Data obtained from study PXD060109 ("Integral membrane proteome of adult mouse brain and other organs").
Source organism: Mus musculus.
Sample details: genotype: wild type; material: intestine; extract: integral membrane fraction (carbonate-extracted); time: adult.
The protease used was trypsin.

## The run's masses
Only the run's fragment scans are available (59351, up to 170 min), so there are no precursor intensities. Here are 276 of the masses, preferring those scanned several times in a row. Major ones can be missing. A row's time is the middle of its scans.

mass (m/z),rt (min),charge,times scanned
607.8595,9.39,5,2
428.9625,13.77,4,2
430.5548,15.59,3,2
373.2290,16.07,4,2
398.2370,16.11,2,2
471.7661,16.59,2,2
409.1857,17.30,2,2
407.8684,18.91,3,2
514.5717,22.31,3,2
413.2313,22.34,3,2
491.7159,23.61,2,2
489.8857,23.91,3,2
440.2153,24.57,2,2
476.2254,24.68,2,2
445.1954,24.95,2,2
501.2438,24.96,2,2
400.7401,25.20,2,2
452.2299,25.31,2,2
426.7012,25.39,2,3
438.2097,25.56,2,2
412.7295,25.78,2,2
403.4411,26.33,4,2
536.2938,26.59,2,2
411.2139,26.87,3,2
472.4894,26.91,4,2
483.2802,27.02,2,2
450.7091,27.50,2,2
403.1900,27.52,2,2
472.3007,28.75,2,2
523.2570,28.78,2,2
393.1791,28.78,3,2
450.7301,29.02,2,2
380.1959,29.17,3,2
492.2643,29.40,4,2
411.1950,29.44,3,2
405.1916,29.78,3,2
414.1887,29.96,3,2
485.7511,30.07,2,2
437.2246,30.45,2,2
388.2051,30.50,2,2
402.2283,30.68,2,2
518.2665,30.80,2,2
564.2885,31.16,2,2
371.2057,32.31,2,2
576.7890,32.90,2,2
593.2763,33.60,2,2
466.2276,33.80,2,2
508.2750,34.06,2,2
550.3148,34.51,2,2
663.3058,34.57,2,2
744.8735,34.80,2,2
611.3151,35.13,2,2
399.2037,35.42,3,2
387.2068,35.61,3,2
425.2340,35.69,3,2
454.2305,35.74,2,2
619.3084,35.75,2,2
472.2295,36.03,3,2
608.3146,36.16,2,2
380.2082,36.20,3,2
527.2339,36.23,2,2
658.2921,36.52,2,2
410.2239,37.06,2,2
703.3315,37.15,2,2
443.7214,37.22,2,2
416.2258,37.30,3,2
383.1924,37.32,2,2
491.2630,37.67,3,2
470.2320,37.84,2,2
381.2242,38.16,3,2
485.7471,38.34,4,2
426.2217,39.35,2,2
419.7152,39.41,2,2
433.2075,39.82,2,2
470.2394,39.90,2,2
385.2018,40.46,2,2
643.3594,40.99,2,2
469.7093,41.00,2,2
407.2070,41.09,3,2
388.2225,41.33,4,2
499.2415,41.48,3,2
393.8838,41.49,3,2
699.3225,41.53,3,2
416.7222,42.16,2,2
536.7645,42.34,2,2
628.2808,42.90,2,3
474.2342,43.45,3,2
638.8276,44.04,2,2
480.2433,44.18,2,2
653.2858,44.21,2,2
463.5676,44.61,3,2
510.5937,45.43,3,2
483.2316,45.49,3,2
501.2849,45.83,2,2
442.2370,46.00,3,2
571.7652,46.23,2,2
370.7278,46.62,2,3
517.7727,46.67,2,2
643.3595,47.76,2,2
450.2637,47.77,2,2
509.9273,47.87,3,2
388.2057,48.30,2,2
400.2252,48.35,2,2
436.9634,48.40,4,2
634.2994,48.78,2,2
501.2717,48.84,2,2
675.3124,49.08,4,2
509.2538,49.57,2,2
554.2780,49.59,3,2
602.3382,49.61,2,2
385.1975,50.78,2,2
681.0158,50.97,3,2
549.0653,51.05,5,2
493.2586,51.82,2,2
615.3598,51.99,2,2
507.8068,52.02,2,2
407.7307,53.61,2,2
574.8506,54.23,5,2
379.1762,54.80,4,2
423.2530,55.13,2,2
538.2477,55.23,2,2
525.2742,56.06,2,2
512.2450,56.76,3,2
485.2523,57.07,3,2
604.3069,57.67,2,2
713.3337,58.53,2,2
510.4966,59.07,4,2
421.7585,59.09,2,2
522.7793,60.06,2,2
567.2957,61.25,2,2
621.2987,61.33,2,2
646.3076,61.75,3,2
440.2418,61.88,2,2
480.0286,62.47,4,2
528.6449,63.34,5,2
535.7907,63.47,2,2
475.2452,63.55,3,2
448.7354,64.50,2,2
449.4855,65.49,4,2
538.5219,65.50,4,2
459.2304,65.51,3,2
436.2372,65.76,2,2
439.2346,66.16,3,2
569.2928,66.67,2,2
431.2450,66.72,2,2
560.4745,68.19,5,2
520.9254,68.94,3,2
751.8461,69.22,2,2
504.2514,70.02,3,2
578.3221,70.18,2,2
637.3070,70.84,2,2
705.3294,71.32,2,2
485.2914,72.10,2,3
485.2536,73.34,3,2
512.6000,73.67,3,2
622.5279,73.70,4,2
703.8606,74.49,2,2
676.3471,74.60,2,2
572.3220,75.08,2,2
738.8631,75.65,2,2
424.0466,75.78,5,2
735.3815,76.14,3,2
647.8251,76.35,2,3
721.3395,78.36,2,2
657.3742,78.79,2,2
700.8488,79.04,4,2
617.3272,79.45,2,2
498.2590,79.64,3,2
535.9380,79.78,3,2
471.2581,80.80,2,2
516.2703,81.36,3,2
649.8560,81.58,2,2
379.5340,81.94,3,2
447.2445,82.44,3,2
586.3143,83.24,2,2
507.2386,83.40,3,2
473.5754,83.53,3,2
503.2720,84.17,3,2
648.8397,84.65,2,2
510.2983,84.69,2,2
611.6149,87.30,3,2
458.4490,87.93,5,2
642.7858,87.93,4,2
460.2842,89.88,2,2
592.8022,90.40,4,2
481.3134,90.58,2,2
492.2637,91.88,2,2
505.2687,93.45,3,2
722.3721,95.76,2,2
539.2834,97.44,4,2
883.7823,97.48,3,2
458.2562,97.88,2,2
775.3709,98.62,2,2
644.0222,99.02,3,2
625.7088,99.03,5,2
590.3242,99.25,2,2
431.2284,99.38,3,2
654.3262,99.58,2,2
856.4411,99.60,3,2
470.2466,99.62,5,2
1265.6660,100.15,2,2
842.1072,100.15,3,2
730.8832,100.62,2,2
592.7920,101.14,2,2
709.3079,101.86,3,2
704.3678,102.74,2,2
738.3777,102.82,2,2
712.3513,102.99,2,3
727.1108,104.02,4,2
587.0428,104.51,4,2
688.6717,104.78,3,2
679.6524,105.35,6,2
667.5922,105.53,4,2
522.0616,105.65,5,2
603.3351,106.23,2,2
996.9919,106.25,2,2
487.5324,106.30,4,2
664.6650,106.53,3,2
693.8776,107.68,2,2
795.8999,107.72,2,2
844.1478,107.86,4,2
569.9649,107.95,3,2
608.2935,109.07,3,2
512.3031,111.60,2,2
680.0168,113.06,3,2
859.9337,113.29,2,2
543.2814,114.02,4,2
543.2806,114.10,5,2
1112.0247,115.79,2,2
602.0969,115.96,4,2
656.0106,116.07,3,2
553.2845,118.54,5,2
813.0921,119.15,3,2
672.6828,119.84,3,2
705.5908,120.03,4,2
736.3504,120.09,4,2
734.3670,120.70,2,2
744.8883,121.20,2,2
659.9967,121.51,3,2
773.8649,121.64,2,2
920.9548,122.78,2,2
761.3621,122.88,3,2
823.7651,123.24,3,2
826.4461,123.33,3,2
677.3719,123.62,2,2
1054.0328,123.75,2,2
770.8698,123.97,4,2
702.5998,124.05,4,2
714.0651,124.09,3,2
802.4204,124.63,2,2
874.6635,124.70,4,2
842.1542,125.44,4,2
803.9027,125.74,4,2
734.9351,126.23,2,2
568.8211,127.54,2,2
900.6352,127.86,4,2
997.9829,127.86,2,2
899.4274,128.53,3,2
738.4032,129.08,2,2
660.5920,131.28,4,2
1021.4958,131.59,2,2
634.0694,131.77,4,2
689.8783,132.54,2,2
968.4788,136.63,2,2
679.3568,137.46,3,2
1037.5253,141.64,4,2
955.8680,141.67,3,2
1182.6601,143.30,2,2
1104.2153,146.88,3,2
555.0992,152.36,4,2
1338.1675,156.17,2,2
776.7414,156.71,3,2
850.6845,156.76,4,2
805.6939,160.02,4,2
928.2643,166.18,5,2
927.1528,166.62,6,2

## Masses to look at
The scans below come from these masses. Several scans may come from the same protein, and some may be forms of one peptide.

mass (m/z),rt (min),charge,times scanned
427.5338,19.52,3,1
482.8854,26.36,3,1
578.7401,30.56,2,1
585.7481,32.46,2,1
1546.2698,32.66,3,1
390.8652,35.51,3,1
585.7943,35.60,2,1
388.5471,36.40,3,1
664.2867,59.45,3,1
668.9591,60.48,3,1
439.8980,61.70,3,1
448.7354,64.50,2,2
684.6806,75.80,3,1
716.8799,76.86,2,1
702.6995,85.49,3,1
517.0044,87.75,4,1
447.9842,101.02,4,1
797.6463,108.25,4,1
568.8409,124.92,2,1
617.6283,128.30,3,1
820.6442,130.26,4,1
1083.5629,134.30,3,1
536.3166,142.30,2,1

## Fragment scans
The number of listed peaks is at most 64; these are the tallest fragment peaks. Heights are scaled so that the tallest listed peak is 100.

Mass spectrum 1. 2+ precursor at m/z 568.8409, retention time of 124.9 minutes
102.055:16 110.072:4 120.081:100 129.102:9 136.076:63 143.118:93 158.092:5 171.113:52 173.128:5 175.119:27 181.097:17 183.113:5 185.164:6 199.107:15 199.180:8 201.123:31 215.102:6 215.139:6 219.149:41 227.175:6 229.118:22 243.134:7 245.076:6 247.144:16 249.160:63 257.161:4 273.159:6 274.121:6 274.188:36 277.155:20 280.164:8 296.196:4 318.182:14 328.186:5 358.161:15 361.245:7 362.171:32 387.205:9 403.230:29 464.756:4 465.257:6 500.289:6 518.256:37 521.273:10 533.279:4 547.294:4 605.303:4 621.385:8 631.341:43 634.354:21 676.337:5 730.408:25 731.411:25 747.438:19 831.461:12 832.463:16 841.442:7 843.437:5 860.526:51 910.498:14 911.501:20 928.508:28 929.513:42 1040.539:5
Peak labels: 361.245 -> y3 +LTK | 521.273 -> y4 +C(+57.02) | 634.354 -> y5 +L | 747.438 -> y6 +L | 860.526 -> y7 +L | 277.155 -> b2 +YI | 129.102 -> y1-H2O | 730.408 -> y6-NH3 | 249.160 -> a2 | 387.205 -> internal LLC(+57.02) | 500.289 -> internal LLLC(+57.02) | 136.076 -> immonium Y
Assignment: YILLLC(+57.02)LTK
Estimated confidence: 0.99
Protein: Proton-coupled zinc antiporter SLC30A5 (Slc30a5, Q8R4H9)

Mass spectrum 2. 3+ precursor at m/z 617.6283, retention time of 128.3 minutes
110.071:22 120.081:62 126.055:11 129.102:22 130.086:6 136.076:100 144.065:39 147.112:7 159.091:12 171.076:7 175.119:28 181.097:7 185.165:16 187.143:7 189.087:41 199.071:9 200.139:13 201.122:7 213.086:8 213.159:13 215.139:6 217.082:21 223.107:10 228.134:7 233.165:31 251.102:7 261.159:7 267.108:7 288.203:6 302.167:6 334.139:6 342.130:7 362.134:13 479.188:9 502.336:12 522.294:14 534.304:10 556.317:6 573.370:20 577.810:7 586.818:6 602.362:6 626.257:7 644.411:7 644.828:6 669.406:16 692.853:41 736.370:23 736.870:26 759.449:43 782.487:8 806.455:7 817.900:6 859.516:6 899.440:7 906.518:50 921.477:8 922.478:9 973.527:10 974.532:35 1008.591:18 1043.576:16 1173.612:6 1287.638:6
Peak labels: 175.119 -> y1 +R | 288.203 -> y2 +I | 502.336 -> y4 +TL | 573.370 -> y5 +A | 759.449 -> y6 +W | 906.518 -> y7 +F | 1043.576 -> y8 +H | 522.294 -> y8++ | 586.818 -> y9++ +E | 1287.638 -> y10 +D | 692.853 -> y11++ +P | 736.370 -> y12++ +S | 817.900 -> y13++ +Y | 217.082 -> b2 +DT | 577.810 -> y9-H2O++ | 199.071 -> b2-H2O | 362.134 -> b3-H2O | 189.087 -> a2 | 187.143 -> internal TL-CO | 213.086 -> internal PD | 215.139 -> internal TL | 223.107 -> internal YS-CO | 251.102 -> internal YS | 267.108 -> internal EH | 342.130 -> internal PDE | 479.188 -> internal PDEH | 626.257 -> internal PDEHF | 110.071 -> immonium H | 120.081 -> immonium F | 136.076 -> immonium Y | 159.091 -> immonium W | 736.870 -> y12++ M+1
Assignment: DTYSPDEHFWATLIR
Estimated confidence: 0.99
Protein: Beta-1,3-galactosyl-O-glycosyl-glycoprotein beta-1,6-N-acetylglucosaminyltransferase 4 (Gcnt4, E9Q649)

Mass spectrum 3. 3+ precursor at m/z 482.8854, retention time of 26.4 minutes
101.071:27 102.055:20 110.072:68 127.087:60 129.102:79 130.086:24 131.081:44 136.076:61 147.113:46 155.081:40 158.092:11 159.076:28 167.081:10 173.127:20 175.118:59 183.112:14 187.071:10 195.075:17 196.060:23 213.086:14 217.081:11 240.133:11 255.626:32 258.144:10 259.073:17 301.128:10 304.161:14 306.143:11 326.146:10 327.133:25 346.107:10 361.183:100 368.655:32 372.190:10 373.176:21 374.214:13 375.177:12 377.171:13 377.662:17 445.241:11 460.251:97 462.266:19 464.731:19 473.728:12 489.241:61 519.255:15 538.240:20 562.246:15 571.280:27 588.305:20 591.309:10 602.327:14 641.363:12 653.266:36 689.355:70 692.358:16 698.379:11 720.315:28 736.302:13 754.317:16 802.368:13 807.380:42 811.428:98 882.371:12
Peak labels: 175.118 -> y1 +R | 304.161 -> y2 +E | 361.183 -> y3 +G | 802.368 -> y8 | 155.081 -> b2 +GP | 327.133 -> b4 +DG | 158.092 -> y1-NH3 | 127.087 -> a2 | 102.055 -> immonium E | 136.076 -> immonium Y
Assignment: GPDGYPGEAGSPGER at M+1
Estimated confidence: 0.40
Other possibilities: FMERC(+57.02)MPEAFK at M+1 - 0.10
Protein: Collagen alpha-2(VI) chain (Col6a2, Q02788), if the peptide is right

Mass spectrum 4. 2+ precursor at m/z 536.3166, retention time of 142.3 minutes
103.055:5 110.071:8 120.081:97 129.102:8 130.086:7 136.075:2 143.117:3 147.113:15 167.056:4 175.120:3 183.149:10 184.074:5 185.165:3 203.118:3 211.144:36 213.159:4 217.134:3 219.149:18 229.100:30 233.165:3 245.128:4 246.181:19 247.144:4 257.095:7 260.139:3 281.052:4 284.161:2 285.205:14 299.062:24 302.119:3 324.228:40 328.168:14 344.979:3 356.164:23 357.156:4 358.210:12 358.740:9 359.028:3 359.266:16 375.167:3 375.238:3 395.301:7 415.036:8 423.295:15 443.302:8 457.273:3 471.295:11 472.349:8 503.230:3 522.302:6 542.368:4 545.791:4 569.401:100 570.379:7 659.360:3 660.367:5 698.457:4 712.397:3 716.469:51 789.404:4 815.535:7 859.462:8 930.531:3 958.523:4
Peak labels: 147.113 -> y1 +K | 246.181 -> y2 +V | 359.266 -> y3 +I | 472.349 -> y4 +L | 569.401 -> y5 +P | 285.205 -> y5++ | 716.469 -> y6 +F | 358.740 -> y6++ | 815.535 -> y7 +V | 257.095 -> b2 +C(+39.99)L | 356.164 -> b3 +V | 503.230 -> b4 +F | 129.102 -> y1-H2O | 130.086 -> y1-NH3 | 229.100 -> a2 | 328.168 -> a3 | 183.149 -> internal PL-CO | 185.165 -> internal LV-CO | 211.144 -> internal PL | 213.159 -> internal LV | 217.134 -> internal FP-CO | 219.149 -> internal VF-CO | 245.128 -> internal FP | 247.144 -> internal VF | 324.228 -> internal PLI | 358.210 -> internal FPL | 423.295 -> internal PLIV | 471.295 -> internal FPLI | 120.081 -> immonium F
Assignment: C(+39.99)LVFPLIVK
Estimated confidence: 0.75
Protein: Mitochondrial inner membrane protein OXA1L (Oxa1l, Q8BGA9), if the peptide is right

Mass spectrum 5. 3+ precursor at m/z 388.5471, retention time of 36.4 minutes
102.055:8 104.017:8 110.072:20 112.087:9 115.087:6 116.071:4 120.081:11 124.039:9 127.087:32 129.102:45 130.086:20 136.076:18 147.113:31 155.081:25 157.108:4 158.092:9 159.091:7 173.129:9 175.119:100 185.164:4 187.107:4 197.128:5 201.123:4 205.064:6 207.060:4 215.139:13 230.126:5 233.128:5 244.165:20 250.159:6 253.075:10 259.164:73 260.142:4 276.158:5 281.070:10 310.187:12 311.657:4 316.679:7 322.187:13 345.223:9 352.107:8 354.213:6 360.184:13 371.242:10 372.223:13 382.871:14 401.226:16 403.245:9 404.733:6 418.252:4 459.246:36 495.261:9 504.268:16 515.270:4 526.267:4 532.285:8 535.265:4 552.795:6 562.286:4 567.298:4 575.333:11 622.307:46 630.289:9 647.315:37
Peak labels: 175.119 -> y1 +R | 418.252 -> y3 +SR | 259.164 -> y4++ +V | 316.679 -> y5++ +D | 504.268 -> y8++ +FVE | 403.245 -> b3 +RFV | 532.285 -> b4 +E | 647.315 -> b5 +D | 495.261 -> b8++ +VSR | 157.108 -> y1-H2O | 158.092 -> y1-NH3 | 401.226 -> y3-NH3 | 250.159 -> y4-H2O++ | 630.289 -> b5-NH3 | 382.871 -> prec-NH3+++ | 102.055 -> immonium E | 112.087 -> immonium R-NH3 | 120.081 -> immonium F
Assignment: RFVEDVSRR
Estimated confidence: 0.99
Protein: Collagen alpha-2(VI) chain (Col6a2, Q02788)

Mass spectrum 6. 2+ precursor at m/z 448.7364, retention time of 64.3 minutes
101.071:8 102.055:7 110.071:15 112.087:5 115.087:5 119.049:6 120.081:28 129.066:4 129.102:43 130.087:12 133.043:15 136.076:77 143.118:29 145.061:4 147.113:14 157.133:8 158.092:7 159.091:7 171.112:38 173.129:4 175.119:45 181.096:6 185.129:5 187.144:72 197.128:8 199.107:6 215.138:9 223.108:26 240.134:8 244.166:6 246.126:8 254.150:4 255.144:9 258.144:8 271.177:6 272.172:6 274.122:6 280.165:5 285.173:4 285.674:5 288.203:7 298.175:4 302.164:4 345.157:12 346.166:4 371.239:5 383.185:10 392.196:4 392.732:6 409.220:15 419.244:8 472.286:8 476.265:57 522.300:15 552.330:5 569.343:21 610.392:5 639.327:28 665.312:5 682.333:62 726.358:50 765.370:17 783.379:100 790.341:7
Peak labels: 175.119 -> y1 +R | 288.203 -> y2 +I | 419.244 -> y3 +M | 476.265 -> y4 +G | 639.327 -> y5 +Y | 726.358 -> y6 +S | 783.379 -> y7 +G | 392.196 -> y7++ | 171.112 -> b2 +LG | 258.144 -> b3 +S | 158.092 -> y1-NH3 | 271.177 -> y2-NH3 | 765.370 -> y7-H2O | 383.185 -> y7-H2O++ | 240.134 -> b3-H2O | 143.118 -> a2 | 145.061 -> internal GS | 112.087 -> immonium R-NH3 | 136.076 -> immonium Y
Assignment: LGSYGMIR
Estimated confidence: 0.99
Protein: NADH-ubiquinone oxidoreductase chain 4 (Mtnd4, P03911)

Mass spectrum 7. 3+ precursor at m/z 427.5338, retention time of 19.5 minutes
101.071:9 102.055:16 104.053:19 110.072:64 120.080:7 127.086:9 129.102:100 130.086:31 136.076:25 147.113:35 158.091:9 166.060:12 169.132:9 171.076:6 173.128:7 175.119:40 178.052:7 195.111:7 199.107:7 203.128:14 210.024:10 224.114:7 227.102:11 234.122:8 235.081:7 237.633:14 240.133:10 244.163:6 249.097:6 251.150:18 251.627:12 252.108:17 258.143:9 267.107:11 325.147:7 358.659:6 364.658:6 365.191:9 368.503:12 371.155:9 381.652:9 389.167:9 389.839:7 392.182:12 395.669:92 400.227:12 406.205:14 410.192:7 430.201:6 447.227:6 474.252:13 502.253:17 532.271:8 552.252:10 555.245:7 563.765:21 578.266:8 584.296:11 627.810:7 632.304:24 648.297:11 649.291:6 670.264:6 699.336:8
Peak labels: 147.113 -> y1 +K | 406.205 -> y3 +MQ | 632.304 -> y5 +PE | 389.839 -> y9+++ | 251.150 -> b2 +IH | 365.191 -> b3 +N | 502.253 -> b4 +H | 251.627 -> b4++ | 649.291 -> b5 +M(+15.99) | 325.147 -> b5++ | 129.102 -> y1-H2O | 130.086 -> y1-NH3 | 258.143 -> y2-NH3 | 389.167 -> internal HNH | 101.071 -> immonium Q | 102.055 -> immonium E | 104.053 -> immonium M | 110.072 -> immonium H
Assignment: IHNHM(+15.99)PEMQK
Estimated confidence: 0.99
Protein: Mitochondrial inner membrane protein OXA1L (Oxa1l, Q8BGA9)

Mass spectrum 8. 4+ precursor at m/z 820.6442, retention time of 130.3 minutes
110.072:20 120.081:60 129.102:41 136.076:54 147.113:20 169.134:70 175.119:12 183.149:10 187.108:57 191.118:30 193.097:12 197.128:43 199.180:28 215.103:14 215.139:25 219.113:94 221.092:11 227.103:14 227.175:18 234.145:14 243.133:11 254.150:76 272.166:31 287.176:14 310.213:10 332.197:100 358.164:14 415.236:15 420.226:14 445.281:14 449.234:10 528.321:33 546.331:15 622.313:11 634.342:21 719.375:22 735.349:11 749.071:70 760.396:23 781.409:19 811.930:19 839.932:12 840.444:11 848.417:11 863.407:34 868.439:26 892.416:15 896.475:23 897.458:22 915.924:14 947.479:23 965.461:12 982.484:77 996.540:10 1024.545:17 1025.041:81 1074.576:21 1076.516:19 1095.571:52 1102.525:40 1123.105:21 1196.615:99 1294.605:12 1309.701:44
Peak labels: 175.119 -> y1 +R | 760.396 -> y7 | 897.458 -> y8 +H | 449.234 -> y8++ | 622.313 -> y11++ +AFQ | 915.924 -> y16++ | 1102.525 -> y19++ +PLY | 735.349 -> y19+++ | 1294.605 -> y23++ | 863.407 -> y23+++ | 892.416 -> y24+++ +S | 1076.516 -> b11 | 254.150 -> b3-H2O | 110.072 -> immonium H | 120.081 -> immonium F | 136.076 -> immonium Y
Assignment: GTLIGYSPEGTPLYHFMGDAFQHSSQSVPR
Estimated confidence: 0.90
Protein: Proton-coupled zinc antiporter SLC30A5 (Slc30a5, Q8R4H9)
Further peaks fit a co-eluting peptide: LEDVADMNYFSVNNEGEIC(+57.02)IK, 3+, precursor 820.71. Ions: 147.113 -> y1 | 243.133 -> b2 | 358.164 -> b3 | 420.226 -> y3 | 719.375 -> y6 | 848.417 -> y7

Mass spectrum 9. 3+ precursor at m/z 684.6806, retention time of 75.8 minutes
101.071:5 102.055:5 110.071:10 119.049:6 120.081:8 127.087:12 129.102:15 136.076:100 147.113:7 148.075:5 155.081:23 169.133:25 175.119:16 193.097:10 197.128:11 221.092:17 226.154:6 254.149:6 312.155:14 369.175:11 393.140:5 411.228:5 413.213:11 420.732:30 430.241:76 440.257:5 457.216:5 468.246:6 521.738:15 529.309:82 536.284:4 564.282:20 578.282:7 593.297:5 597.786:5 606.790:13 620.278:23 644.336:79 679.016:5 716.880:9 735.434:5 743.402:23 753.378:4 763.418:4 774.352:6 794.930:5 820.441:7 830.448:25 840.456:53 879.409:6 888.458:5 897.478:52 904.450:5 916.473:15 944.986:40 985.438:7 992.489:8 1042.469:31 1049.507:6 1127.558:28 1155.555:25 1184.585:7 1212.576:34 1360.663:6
Peak labels: 175.119 -> y1 +R | 430.241 -> y4 +PSA | 529.309 -> y5 +V | 644.336 -> y6 +D | 743.402 -> y7 +V | 840.456 -> y8 +P | 420.732 -> y8++ | 897.478 -> y9 +G | 716.880 -> y16++ | 794.930 -> y17++ +R | 830.448 -> y18++ +A | 916.473 -> y20++ +GD | 944.986 -> y21++ +G | 221.092 -> b2 +YG | 393.140 -> b4 +GD | 620.278 -> b6 +AR | 774.352 -> b8 +PG | 1042.469 -> b12 | 521.738 -> b12++ | 1155.555 -> b13 +L | 578.282 -> b13++ | 1212.576 -> b14 +G | 606.790 -> b14++ | 413.213 -> y4-NH3 | 597.786 -> b14-H2O++ | 193.097 -> a2 | 1127.558 -> a13 | 1184.585 -> a14 | 127.087 -> internal PG-CO | 155.081 -> internal PG | 169.133 -> internal PV-CO | 197.128 -> internal PV | 254.149 -> internal GPV | 312.155 -> internal PVD | 369.175 -> internal GPVD | 136.076 -> immonium Y
Assignment: YGGDARPGPGGGLGPVDVPSAR
Estimated confidence: 0.99
Protein: Proton-coupled zinc antiporter SLC30A5 (Slc30a5, Q8R4H9)

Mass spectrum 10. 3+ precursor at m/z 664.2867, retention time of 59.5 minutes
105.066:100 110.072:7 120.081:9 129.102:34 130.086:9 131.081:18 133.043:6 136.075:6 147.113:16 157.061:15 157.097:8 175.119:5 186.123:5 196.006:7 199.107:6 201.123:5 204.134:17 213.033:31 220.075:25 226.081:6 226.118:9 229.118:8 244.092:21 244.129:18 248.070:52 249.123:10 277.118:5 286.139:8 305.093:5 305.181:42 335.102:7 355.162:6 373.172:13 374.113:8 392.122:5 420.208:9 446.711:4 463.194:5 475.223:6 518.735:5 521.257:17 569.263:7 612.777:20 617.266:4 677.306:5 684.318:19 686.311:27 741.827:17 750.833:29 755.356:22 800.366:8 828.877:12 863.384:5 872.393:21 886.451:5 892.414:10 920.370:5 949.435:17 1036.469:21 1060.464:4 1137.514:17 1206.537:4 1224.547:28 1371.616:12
Peak labels: 147.113 -> y1 +K | 204.134 -> y2 +G | 305.181 -> y3 +T | 420.208 -> y4 +D | 521.257 -> y5 +T | 684.318 -> y6 +Y | 755.356 -> y7 +A | 892.414 -> y8 +H | 446.711 -> y8++ | 949.435 -> y9 +G | 475.223 -> y9++ | 1036.469 -> y10 +S | 518.735 -> y10++ | 1137.514 -> y11 +T | 569.263 -> y11++ | 1224.547 -> y12 +S | 612.777 -> y12++ | 1371.616 -> y13 +F | 686.311 -> y13++ | 750.833 -> y14++ +E | 800.366 -> y15++ +V | 828.877 -> y16++ +G | 872.393 -> y17++ +S | 248.070 -> b2 +SC(+57.02) | 335.102 -> b3 +S | 392.122 -> b4 +G | 129.102 -> y1-H2O | 130.086 -> y1-NH3 | 186.123 -> y2-H2O | 1206.537 -> y12-H2O | 677.306 -> y13-H2O++ | 741.827 -> y14-H2O++ | 863.384 -> y17-H2O++ | 374.113 -> b4-H2O | 220.075 -> a2 | 157.097 -> internal GV | 201.123 -> internal VE-CO | 226.118 -> internal SGV-H2O | 229.118 -> internal VE | 244.129 -> internal SGV | 249.123 -> internal EF-CO | 277.118 -> internal EF | 286.139 -> internal GVE | 305.093 -> internal C(+57.02)SG | 373.172 -> internal SGVE | 110.072 -> immonium H | 120.081 -> immonium F | 133.043 -> immonium C(cam) | 136.075 -> immonium Y
Assignment: SC(+57.02)SGVEFSTSGHAYTDTGK
Estimated confidence: 0.99
Protein: Non-selective voltage-gated ion channel VDAC3 (Vdac3, Q60931)

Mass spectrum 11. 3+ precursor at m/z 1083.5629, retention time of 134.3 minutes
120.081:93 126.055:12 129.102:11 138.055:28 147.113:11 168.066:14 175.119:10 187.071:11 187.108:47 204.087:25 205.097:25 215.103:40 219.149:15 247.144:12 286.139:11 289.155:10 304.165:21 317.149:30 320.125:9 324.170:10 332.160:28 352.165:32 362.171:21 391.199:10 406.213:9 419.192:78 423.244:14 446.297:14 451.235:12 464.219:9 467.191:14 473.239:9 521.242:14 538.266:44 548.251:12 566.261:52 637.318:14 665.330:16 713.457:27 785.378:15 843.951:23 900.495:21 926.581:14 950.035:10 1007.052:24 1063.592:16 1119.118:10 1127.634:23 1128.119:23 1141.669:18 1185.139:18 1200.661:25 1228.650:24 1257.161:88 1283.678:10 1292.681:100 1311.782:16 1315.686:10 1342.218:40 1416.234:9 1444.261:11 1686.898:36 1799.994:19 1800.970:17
Peak labels: 147.113 -> y1 +K | 446.297 -> y4 +SLV | 713.457 -> y7 +PGI | 926.581 -> y9 +GR | 1141.669 -> y11 +SQ | 1311.782 -> y13 +GL | 1686.898 -> y16 +SC(+57.02)Q | 843.951 -> y16++ | 1799.994 -> y17 +I | 900.495 -> y17++ | 950.035 -> y18++ +V | 1007.052 -> y19++ +N | 1063.592 -> y20++ +L | 1185.139 -> y22++ +DQ | 1228.650 -> y23++ +S | 1257.161 -> y24++ +G | 1292.681 -> y25++ +A | 1342.218 -> y26++ +V | 1444.261 -> y28++ +GF | 215.103 -> b2 +DV | 362.171 -> b3 +F | 419.192 -> b4 +G | 566.261 -> b5 +F | 665.330 -> b6 +V | 129.102 -> y1-H2O | 1119.118 -> y21-NH3++ | 1283.678 -> y25-H2O++ | 548.251 -> b5-H2O | 187.108 -> a2 | 391.199 -> a4 | 538.266 -> a5 | 205.097 -> internal FG | 219.149 -> internal VF-CO | 247.144 -> internal VF | 304.165 -> internal VFG | 352.165 -> internal FGF | 451.235 -> internal VFGF | 120.081 -> immonium F
Assignment: DVFGFVAGSDQLNVISC(+57.02)QGLSQGRPGISLVK
Estimated confidence: 0.99
Protein: Collagen alpha-1(VI) chain (Col6a1, Q04857)

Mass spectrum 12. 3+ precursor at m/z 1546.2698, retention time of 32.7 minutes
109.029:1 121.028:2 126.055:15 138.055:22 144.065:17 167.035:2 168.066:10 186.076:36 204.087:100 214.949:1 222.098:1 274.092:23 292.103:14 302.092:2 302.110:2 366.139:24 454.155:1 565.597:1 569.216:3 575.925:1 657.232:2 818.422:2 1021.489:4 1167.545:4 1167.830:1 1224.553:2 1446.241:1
Peak labels: no ion series assigned
Assignment: unidentified

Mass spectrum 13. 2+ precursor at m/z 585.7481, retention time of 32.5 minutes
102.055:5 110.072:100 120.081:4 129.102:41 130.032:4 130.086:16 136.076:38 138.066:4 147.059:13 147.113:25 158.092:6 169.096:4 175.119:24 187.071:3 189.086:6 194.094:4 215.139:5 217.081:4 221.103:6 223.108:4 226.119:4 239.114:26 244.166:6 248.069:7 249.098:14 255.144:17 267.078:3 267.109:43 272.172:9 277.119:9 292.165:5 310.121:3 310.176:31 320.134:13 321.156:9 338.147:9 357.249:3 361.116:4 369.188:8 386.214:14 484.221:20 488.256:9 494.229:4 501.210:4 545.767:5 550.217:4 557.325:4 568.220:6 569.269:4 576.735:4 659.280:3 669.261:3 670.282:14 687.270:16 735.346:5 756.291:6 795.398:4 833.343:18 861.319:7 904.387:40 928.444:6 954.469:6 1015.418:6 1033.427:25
Peak labels: 147.113 -> y1 +K | 310.176 -> y2 +Y | 484.221 -> y3 +C(+71.04) | 670.282 -> y5 +GE | 833.343 -> y6 +Y | 904.387 -> y7 +A | 1033.427 -> y8 +E | 267.109 -> b2 +HE | 338.147 -> b3 +A | 501.210 -> b4 +Y | 687.270 -> b6 +GE | 861.319 -> b7 +C(+71.04) | 129.102 -> y1-H2O | 130.086 -> y1-NH3 | 292.165 -> y2-H2O | 1015.418 -> y8-H2O | 249.098 -> b2-H2O | 320.134 -> b3-H2O | 669.261 -> b6-H2O | 239.114 -> a2 | 659.280 -> a6 | 576.735 -> prec-H2O++ | 187.071 -> internal GE | 361.116 -> internal GEC(+71.04) | 102.055 -> immonium E | 110.072 -> immonium H | 136.076 -> immonium Y
Assignment: HEAYGEC(+71.04)YK
Estimated confidence: 0.90
Protein: Collagen alpha-2(VI) chain (Col6a2, Q02788)

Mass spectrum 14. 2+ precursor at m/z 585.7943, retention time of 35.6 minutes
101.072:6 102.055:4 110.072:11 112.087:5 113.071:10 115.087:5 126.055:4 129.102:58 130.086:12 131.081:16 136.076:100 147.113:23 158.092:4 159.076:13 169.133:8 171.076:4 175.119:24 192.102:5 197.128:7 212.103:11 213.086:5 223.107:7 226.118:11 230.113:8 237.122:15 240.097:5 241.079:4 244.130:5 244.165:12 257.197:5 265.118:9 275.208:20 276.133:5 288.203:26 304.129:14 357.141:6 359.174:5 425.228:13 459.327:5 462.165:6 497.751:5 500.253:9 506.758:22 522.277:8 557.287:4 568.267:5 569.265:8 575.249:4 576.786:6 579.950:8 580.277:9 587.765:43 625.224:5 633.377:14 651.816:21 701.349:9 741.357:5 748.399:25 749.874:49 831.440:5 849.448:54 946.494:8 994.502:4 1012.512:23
Peak labels: 147.113 -> y1 +K | 275.208 -> y2 +K | 459.327 -> y4 +AI | 633.377 -> y5 +C(+71.04) | 748.399 -> y6 +D | 849.448 -> y7 +T | 425.228 -> y7++ | 1012.512 -> y8 +Y | 506.758 -> y8++ | 557.287 -> y9++ +T | 159.076 -> b2 +GT | 129.102 -> y1-H2O | 130.086 -> y1-NH3 | 257.197 -> y2-H2O | 831.440 -> y7-H2O | 994.502 -> y8-H2O | 497.751 -> y8-H2O++ | 304.129 -> b3-H2O | 131.081 -> a2 | 576.786 -> prec-H2O++ | 237.122 -> internal TY-CO | 265.118 -> internal TY | 359.174 -> internal C(+71.04)AI | 462.165 -> internal TDC(+71.04)A | 136.076 -> immonium Y
Assignment: GTYTDC(+71.04)AIKK
Estimated confidence: 0.70
Protein: Collagen alpha-1(VI) chain (Col6a1, Q04857), if the peptide is right

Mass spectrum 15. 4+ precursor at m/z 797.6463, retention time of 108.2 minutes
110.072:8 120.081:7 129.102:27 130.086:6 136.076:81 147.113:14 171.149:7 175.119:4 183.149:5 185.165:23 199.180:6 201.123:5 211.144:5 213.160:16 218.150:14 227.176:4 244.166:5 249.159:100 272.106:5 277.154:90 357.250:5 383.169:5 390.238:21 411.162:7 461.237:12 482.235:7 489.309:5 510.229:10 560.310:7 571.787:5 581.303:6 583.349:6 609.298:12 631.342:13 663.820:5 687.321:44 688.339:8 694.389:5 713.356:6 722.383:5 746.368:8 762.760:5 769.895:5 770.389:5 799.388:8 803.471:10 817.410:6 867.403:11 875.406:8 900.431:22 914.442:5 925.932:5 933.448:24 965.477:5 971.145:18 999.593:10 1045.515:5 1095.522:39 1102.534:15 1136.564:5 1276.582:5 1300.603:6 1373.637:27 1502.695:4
Peak labels: 147.113 -> y1 +K | 218.150 -> y2 +A | 461.237 -> y4 +NE | 560.310 -> y5 +V | 631.342 -> y6 +A | 746.368 -> y7 +D | 875.406 -> y8 +E | 1045.515 -> y10 +GL | 1102.534 -> y11 +G | 1276.582 -> y12 +C(+71.04) | 1373.637 -> y13 +P | 687.321 -> y13++ | 1502.695 -> y14 +E | 925.932 -> y17++ +GYK | 1095.522 -> y20++ +PLE | 1300.603 -> y24++ | 867.403 -> y24+++ | 900.431 -> y25+++ +V | 933.448 -> y26+++ +V | 971.145 -> y27+++ +I | 277.154 -> b2 +YL | 390.238 -> b3 +I | 489.309 -> b4 +V | 129.102 -> y1-H2O | 130.086 -> y1-NH3 | 201.123 -> y2-NH3 | 770.389 -> b14-H2O++ | 249.159 -> a2 | 183.149 -> internal PL-CO | 185.165 -> internal IV-CO | 199.180 -> internal LI-CO | 211.144 -> internal PL | 213.160 -> internal IV | 227.176 -> internal LI | 272.106 -> internal PC(+71.04) | 411.162 -> internal TDGH | 110.072 -> immonium H | 136.076 -> immonium Y
Assignment: YLIVVTDGHPLEGYKEPC(+71.04)GGLEDAVNEAK
Estimated confidence: 0.90
Protein: Collagen alpha-1(VI) chain (Col6a1, Q04857)

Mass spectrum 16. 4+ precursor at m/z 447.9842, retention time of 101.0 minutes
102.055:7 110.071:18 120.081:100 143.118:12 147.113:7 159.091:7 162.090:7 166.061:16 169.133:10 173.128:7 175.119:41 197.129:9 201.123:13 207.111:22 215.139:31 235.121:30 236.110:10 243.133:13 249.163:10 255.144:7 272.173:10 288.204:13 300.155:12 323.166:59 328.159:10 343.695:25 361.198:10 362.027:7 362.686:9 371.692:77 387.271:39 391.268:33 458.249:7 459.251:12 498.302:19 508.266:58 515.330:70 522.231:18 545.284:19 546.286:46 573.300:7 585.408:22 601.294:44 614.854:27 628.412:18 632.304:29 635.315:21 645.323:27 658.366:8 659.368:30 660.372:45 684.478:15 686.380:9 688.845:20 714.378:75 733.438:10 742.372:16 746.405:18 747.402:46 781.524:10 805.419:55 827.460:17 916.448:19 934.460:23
Peak labels: 175.119 -> y1 +R | 361.198 -> y2 +W | 508.266 -> y3 +F | 645.323 -> y4 +H | 323.166 -> y4++ | 742.372 -> y5 +P | 371.692 -> y5++ | 632.304 -> y9++ | 688.845 -> y10++ +I | 243.133 -> b2 +IE | 300.155 -> b3 +G | 458.249 -> b8-NH3++ | 215.139 -> a2 | 522.231 -> internal SYRD | 102.055 -> immonium E | 110.071 -> immonium H | 120.081 -> immonium F | 159.091 -> immonium W
Assignment: IEGLISYRDPHFWR
Estimated confidence: 0.99
Protein: Proton-coupled zinc antiporter SLC30A5 (Slc30a5, Q8R4H9)
Further peaks fit a co-eluting peptide: ISRDELLQVLR, 3+, precursor 447.93. Ions: 201.123 -> b2 | 288.204 -> y2 | 387.271 -> y3 | 515.330 -> y4 | 601.294 -> b5 | 628.412 -> y5 | 714.378 -> b6 | 827.460 -> b7

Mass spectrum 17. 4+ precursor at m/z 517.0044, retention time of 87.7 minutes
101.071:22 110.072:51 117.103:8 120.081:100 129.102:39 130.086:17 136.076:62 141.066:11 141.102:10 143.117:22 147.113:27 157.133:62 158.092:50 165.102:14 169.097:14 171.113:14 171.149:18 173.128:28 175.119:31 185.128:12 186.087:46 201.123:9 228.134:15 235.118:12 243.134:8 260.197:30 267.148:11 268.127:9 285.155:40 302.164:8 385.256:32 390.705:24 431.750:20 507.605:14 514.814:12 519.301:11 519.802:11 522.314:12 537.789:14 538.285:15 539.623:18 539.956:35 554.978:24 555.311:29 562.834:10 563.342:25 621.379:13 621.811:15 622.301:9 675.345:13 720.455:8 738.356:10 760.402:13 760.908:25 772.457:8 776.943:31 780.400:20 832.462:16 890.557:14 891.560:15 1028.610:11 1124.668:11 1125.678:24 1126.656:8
Peak labels: 147.113 -> y1 +K | 260.197 -> y2 +L | 538.285 -> y4 +YD | 675.345 -> y5 +H | 738.356 -> y11++ | 185.128 -> b2 +AI | 129.102 -> y1-H2O | 130.086 -> y1-NH3 | 157.133 -> a2 | 101.071 -> immonium Q | 110.072 -> immonium H | 136.076 -> immonium Y
Assignment: AIYNQHNLYC(+57.02)IHYDLK
Estimated confidence: 0.90
Protein: Beta-1,3-galactosyl-O-glycosyl-glycoprotein beta-1,6-N-acetylglucosaminyltransferase 4 (Gcnt4, E9Q649)
Further peaks fit a co-eluting peptide: NAVVQGLEQPHGLVVHPLR, 4+, precursor 516.54. Ions: 175.119 -> y1 | 186.087 -> b2 | 285.155 -> b3 | 385.256 -> y3 | 522.314 -> y4 | 621.379 -> y5 | 720.455 -> y6 | 890.557 -> y8 | 1124.668 -> y10

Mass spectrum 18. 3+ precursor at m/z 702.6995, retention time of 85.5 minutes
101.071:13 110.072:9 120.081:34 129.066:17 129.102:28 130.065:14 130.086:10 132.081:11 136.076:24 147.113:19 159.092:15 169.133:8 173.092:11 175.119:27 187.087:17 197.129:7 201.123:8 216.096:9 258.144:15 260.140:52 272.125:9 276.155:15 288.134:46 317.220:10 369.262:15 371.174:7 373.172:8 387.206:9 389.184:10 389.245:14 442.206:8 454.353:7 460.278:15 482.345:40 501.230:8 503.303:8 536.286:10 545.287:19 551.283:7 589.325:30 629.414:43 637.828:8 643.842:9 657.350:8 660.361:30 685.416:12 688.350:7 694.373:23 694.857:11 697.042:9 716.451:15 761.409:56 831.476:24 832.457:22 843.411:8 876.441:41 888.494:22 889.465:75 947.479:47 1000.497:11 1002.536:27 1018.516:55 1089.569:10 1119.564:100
Peak labels: 147.113 -> y1 +K | 276.155 -> y2 +E | 389.245 -> y3 +I | 460.278 -> y4 +A | 589.325 -> y5 +E | 660.361 -> y6 +A | 761.409 -> y7 +T | 832.457 -> y8 +A | 889.465 -> y9 +G | 369.262 -> b3 +RVL | 482.345 -> b4 +L | 629.414 -> b5 +F | 716.451 -> b6 +S | 831.476 -> b7 +D | 888.494 -> b8 +G | 1002.536 -> b9 +N | 1089.569 -> b10 +S | 545.287 -> b10++ | 637.828 -> b12++ +QG | 129.102 -> y1-H2O | 130.086 -> y1-NH3 | 258.144 -> y2-H2O | 1000.497 -> y10-NH3 | 120.081 -> b2-NH3++ | 536.286 -> b10-H2O++ | 454.353 -> a4 | 129.066 -> internal GA | 173.092 -> internal AT | 272.125 -> internal AEA | 373.172 -> internal ATAE | 101.071 -> immonium Q
Assignment: RVLLFSDGNSQGATAEAIEK
Estimated confidence: 0.99
Protein: Collagen alpha-1(VI) chain (Col6a1, Q04857)

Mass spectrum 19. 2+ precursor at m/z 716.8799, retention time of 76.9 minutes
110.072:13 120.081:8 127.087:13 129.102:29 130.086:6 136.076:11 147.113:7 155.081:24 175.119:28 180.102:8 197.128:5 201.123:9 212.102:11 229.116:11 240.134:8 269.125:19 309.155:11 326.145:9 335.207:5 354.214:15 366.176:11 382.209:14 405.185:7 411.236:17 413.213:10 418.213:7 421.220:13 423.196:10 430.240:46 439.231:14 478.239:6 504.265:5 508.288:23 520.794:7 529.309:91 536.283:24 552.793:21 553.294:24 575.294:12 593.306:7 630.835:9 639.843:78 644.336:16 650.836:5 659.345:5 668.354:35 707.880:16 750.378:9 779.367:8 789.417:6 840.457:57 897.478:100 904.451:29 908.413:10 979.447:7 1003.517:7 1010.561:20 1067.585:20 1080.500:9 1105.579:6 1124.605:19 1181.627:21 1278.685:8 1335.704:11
Relative to scan 9, the neutral mass is about 619.27 Da lighter. The peaks in common include that scan's y1, y4, y5, y6, y8 and y9. Moved by the same mass: scan 9's b8 to 155.081 (b2 here), b12 to 423.196 (b6 here), b13 to 536.283 (b7 here), b14 to 593.306 (b8 here).
Peak labels: 175.119 -> y1 +R | 430.240 -> y4 +PSA | 529.309 -> y5 +V | 644.336 -> y6 +D | 840.457 -> y8 +PV | 897.478 -> y9 +G | 1010.561 -> y10 +L | 1067.585 -> y11 +G | 1124.605 -> y12 +G | 1181.627 -> y13 +G | 1278.685 -> y14 +P | 639.843 -> y14++ | 1335.704 -> y15 +G | 668.354 -> y15++ | 155.081 -> b2 +PG | 309.155 -> b4 +PG | 366.176 -> b5 +G | 423.196 -> b6 +G | 536.283 -> b7 +L | 593.306 -> b8 +G | 789.417 -> b10 +PV | 904.451 -> b11 +D | 1003.517 -> b12 +V | 413.213 -> y4-NH3 | 630.835 -> y14-H2O++ | 659.345 -> y15-H2O++ | 405.185 -> b6-H2O | 575.294 -> b8-H2O | 127.087 -> a2 | 508.288 -> a7 | 707.880 -> prec-H2O++ | 197.128 -> internal PV | 212.102 -> internal GPG | 269.125 -> internal GPGG | 382.209 -> internal PGGGL | 439.231 -> internal PGGGLG
Assignment: PGPGGGLGPVDVPSAR
Estimated confidence: 0.99
Protein: Proton-coupled zinc antiporter SLC30A5 (Slc30a5, Q8R4H9)

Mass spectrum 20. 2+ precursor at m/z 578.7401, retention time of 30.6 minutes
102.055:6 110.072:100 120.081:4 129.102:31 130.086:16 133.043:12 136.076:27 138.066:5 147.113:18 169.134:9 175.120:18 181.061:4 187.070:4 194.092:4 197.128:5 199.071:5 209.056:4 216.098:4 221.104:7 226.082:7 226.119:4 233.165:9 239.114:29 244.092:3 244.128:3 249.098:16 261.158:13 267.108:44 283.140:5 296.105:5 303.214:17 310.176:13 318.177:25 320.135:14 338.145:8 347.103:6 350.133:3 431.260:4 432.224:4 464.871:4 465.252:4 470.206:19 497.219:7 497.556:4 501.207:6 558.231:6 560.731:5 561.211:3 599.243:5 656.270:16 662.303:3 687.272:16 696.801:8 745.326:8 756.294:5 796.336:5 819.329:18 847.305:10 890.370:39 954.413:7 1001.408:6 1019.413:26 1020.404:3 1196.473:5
Against scan 13, the neutral mass is about 14.02 Da lighter. Shared peaks include that scan's b2, b3, b4, b6, y1 and y2. Moved by the same mass: that scan's b7 to 847.305, y3 to 470.206, y5 to 656.270, y6 to 819.329, y7 to 890.370.
Peak labels: 147.113 -> y1 +K | 310.176 -> y2 +Y | 470.206 -> y3 +C(+57.02) | 599.243 -> y4 +E | 656.270 -> y5 +G | 819.329 -> y6 +Y | 890.370 -> y7 +A | 1019.413 -> y8 +E | 267.108 -> b2 +HE | 338.145 -> b3 +A | 501.207 -> b4 +Y | 558.231 -> b5 +G | 687.272 -> b6 +E | 847.305 -> b7 +C(+57.02) | 129.102 -> y1-H2O | 130.086 -> y1-NH3 | 1001.408 -> y8-H2O | 249.098 -> b2-H2O | 320.135 -> b3-H2O | 239.114 -> a2 | 187.070 -> internal GE | 347.103 -> internal GEC(+57.02) | 350.133 -> internal YGE | 102.055 -> immonium E | 110.072 -> immonium H | 133.043 -> immonium C(cam) | 136.076 -> immonium Y
Assignment: HEAYGEC(+57.02)YK
Estimated confidence: 0.99
Protein: Collagen alpha-2(VI) chain (Col6a2, Q02788)

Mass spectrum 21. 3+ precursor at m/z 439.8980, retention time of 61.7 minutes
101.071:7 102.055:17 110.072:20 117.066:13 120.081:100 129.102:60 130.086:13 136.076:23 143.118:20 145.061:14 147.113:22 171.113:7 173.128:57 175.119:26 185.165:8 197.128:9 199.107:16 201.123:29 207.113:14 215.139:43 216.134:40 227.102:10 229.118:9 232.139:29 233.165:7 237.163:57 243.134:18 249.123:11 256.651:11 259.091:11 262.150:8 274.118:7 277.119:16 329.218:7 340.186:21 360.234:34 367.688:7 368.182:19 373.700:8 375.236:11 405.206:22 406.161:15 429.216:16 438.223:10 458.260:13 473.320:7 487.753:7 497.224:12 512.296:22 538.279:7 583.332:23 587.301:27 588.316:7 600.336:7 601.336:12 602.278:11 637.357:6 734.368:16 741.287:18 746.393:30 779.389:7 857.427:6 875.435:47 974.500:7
Peak labels: 175.119 -> y1 +R | 262.150 -> y2 +S | 375.236 -> y3 +I | 512.296 -> y4 +H | 256.651 -> y4++ | 583.332 -> y5 +A | 746.393 -> y6 +Y | 373.700 -> y6++ | 875.435 -> y7 +E | 438.223 -> y7++ | 974.500 -> y8 +V | 487.753 -> y8++ | 538.279 -> y9++ +T | 243.134 -> b2 +LE | 857.427 -> y7-H2O | 429.216 -> y7-H2O++ | 215.139 -> a2 | 102.055 -> immonium E | 110.072 -> immonium H | 136.076 -> immonium Y
Assignment: LETVEYAHISR
Estimated confidence: 0.99
Protein: Beta-1,3-galactosyl-O-glycosyl-glycoprotein beta-1,6-N-acetylglucosaminyltransferase 4 (Gcnt4, E9Q649)

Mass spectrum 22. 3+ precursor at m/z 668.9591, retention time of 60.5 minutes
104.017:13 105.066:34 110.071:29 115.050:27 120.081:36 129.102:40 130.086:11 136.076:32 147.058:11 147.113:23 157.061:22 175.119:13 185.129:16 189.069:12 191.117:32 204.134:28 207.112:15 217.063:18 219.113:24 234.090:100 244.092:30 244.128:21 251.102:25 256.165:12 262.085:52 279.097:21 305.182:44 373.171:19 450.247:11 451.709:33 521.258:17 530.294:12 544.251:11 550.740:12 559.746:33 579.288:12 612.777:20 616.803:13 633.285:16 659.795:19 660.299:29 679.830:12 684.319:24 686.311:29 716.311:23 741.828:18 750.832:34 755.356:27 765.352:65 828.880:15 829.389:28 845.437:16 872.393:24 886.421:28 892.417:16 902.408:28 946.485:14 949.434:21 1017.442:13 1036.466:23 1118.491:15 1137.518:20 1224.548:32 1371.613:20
Relative to scan 10, this peptide measures about 14.02 Da heavier. Recurring here: that scan's y11, y12, y12++, y13, y13++, y14++, y16++ and y17++. Shifted by that mass: scan 10's b2 to 262.085.
Peak labels: 147.113 -> y1 +K | 204.134 -> y2 +G | 305.182 -> y3 +T | 521.258 -> y5 +TD | 684.319 -> y6 +Y | 755.356 -> y7 +A | 892.417 -> y8 +H | 949.434 -> y9 +G | 1036.466 -> y10 +S | 1137.518 -> y11 +T | 1224.548 -> y12 +S | 612.777 -> y12++ | 1371.613 -> y13 +F | 686.311 -> y13++ | 750.832 -> y14++ +E | 828.880 -> y16++ +GV | 872.393 -> y17++ +S | 262.085 -> b2 +SC(+71.04) | 129.102 -> y1-H2O | 130.086 -> y1-NH3 | 741.828 -> y14-H2O++ | 234.090 -> a2 | 244.128 -> internal SGV | 373.171 -> internal SGVE | 110.071 -> immonium H | 120.081 -> immonium F | 136.076 -> immonium Y | 829.389 -> y16++ M+1
Assignment: SC(+71.04)SGVEFSTSGHAYTDTGK
Estimated confidence: 0.75
Protein: Non-selective voltage-gated ion channel VDAC3 (Vdac3, Q60931), if the peptide is right

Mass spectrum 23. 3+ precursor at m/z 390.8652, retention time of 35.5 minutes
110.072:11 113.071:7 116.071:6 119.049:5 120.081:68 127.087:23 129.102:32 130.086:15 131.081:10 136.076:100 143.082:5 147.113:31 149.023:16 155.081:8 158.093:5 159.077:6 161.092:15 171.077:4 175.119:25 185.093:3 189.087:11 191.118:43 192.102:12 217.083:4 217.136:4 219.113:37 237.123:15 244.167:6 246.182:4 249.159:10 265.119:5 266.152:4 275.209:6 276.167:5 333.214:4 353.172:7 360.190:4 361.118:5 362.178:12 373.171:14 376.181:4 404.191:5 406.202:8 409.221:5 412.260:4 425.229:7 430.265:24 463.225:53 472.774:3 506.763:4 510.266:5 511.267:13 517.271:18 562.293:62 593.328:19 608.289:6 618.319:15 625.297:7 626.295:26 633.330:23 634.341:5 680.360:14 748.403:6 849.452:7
Peak labels: 147.113 -> y1 +K | 275.209 -> y2 +K | 748.403 -> y6 | 849.452 -> y7 +T | 425.229 -> y7++ | 506.763 -> y8++ +Y | 159.077 -> b2 +GT | 129.102 -> y1-H2O | 130.086 -> y1-NH3 | 131.081 -> a2 | 361.118 -> internal DC(+71.04)A | 136.076 -> immonium Y
Assignment: GTYTDC(+71.04)AIKK
Estimated confidence: 0.55
Protein: Collagen alpha-1(VI) chain (Col6a1, Q04857), if the peptide is right

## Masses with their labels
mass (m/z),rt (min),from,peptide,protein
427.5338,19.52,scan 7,IHNHM(+15.99)PEMQK,Oxa1l
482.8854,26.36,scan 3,GPDGYPGEAGSPGER at M+1 (only a guess),"Col6a2, if the peptide is right"
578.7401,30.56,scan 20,HEAYGEC(+57.02)YK,Col6a2
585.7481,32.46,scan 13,HEAYGEC(+71.04)YK,Col6a2
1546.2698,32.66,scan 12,unknown,-
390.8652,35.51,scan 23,GTYTDC(+71.04)AIKK (uncertain),"Col6a1, if the peptide is right"
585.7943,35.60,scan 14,GTYTDC(+71.04)AIKK (uncertain),"Col6a1, if the peptide is right"
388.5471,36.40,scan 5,RFVEDVSRR,Col6a2
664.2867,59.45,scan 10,SC(+57.02)SGVEFSTSGHAYTDTGK,Vdac3
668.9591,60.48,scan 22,SC(+71.04)SGVEFSTSGHAYTDTGK (uncertain),"Vdac3, if the peptide is right"
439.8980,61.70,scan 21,LETVEYAHISR,Gcnt4
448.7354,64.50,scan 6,LGSYGMIR,Mtnd4
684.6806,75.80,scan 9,YGGDARPGPGGGLGPVDVPSAR,Slc30a5
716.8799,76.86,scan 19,PGPGGGLGPVDVPSAR,Slc30a5
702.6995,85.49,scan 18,RVLLFSDGNSQGATAEAIEK,Col6a1
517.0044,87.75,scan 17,AIYNQHNLYC(+57.02)IHYDLK,Gcnt4
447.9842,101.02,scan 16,IEGLISYRDPHFWR,Slc30a5
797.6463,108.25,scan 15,YLIVVTDGHPLEGYKEPC(+71.04)GGLEDAVNEAK,Col6a1
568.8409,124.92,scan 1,YILLLC(+57.02)LTK,Slc30a5
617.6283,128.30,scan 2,DTYSPDEHFWATLIR,Gcnt4
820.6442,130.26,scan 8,GTLIGYSPEGTPLYHFMGDAFQHSSQSVPR,Slc30a5
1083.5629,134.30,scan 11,DVFGFVAGSDQLNVISC(+57.02)QGLSQGRPGISLVK,Col6a1
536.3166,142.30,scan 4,C(+39.99)LVFPLIVK (uncertain),"Oxa1l, if the peptide is right"

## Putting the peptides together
- Scans 1, 8, 9, 16 and 19: 5 peptides of Proton-coupled zinc antiporter SLC30A5 (Slc30a5, Q8R4H9). These scans cover residues 5-26, 30-38, 370-399 and 666-679 of its 761 residues.
- Scans 2, 17 and 21: 3 peptides of Beta-1,3-galactosyl-O-glycosyl-glycoprotein beta-1,6-N-acetylglucosaminyltransferase 4 (Gcnt4, E9Q649). These scans cover residues 153-168, 193-203 and 331-345 of its 455 residues.
- Scans 5, 13 and 20: 2 peptides of Collagen alpha-2(VI) chain (Col6a2, Q02788). These scans cover residues 255-263 and 869-877 of its 1034 residues. Scan 3 may belong here too.
- Scans 11, 15 and 18: 3 peptides of Collagen alpha-1(VI) chain (Col6a1, Q04857). These scans cover residues 151-179, 757-787 and 935-954 of its 1025 residues. Scans 14 and 23 may belong here too.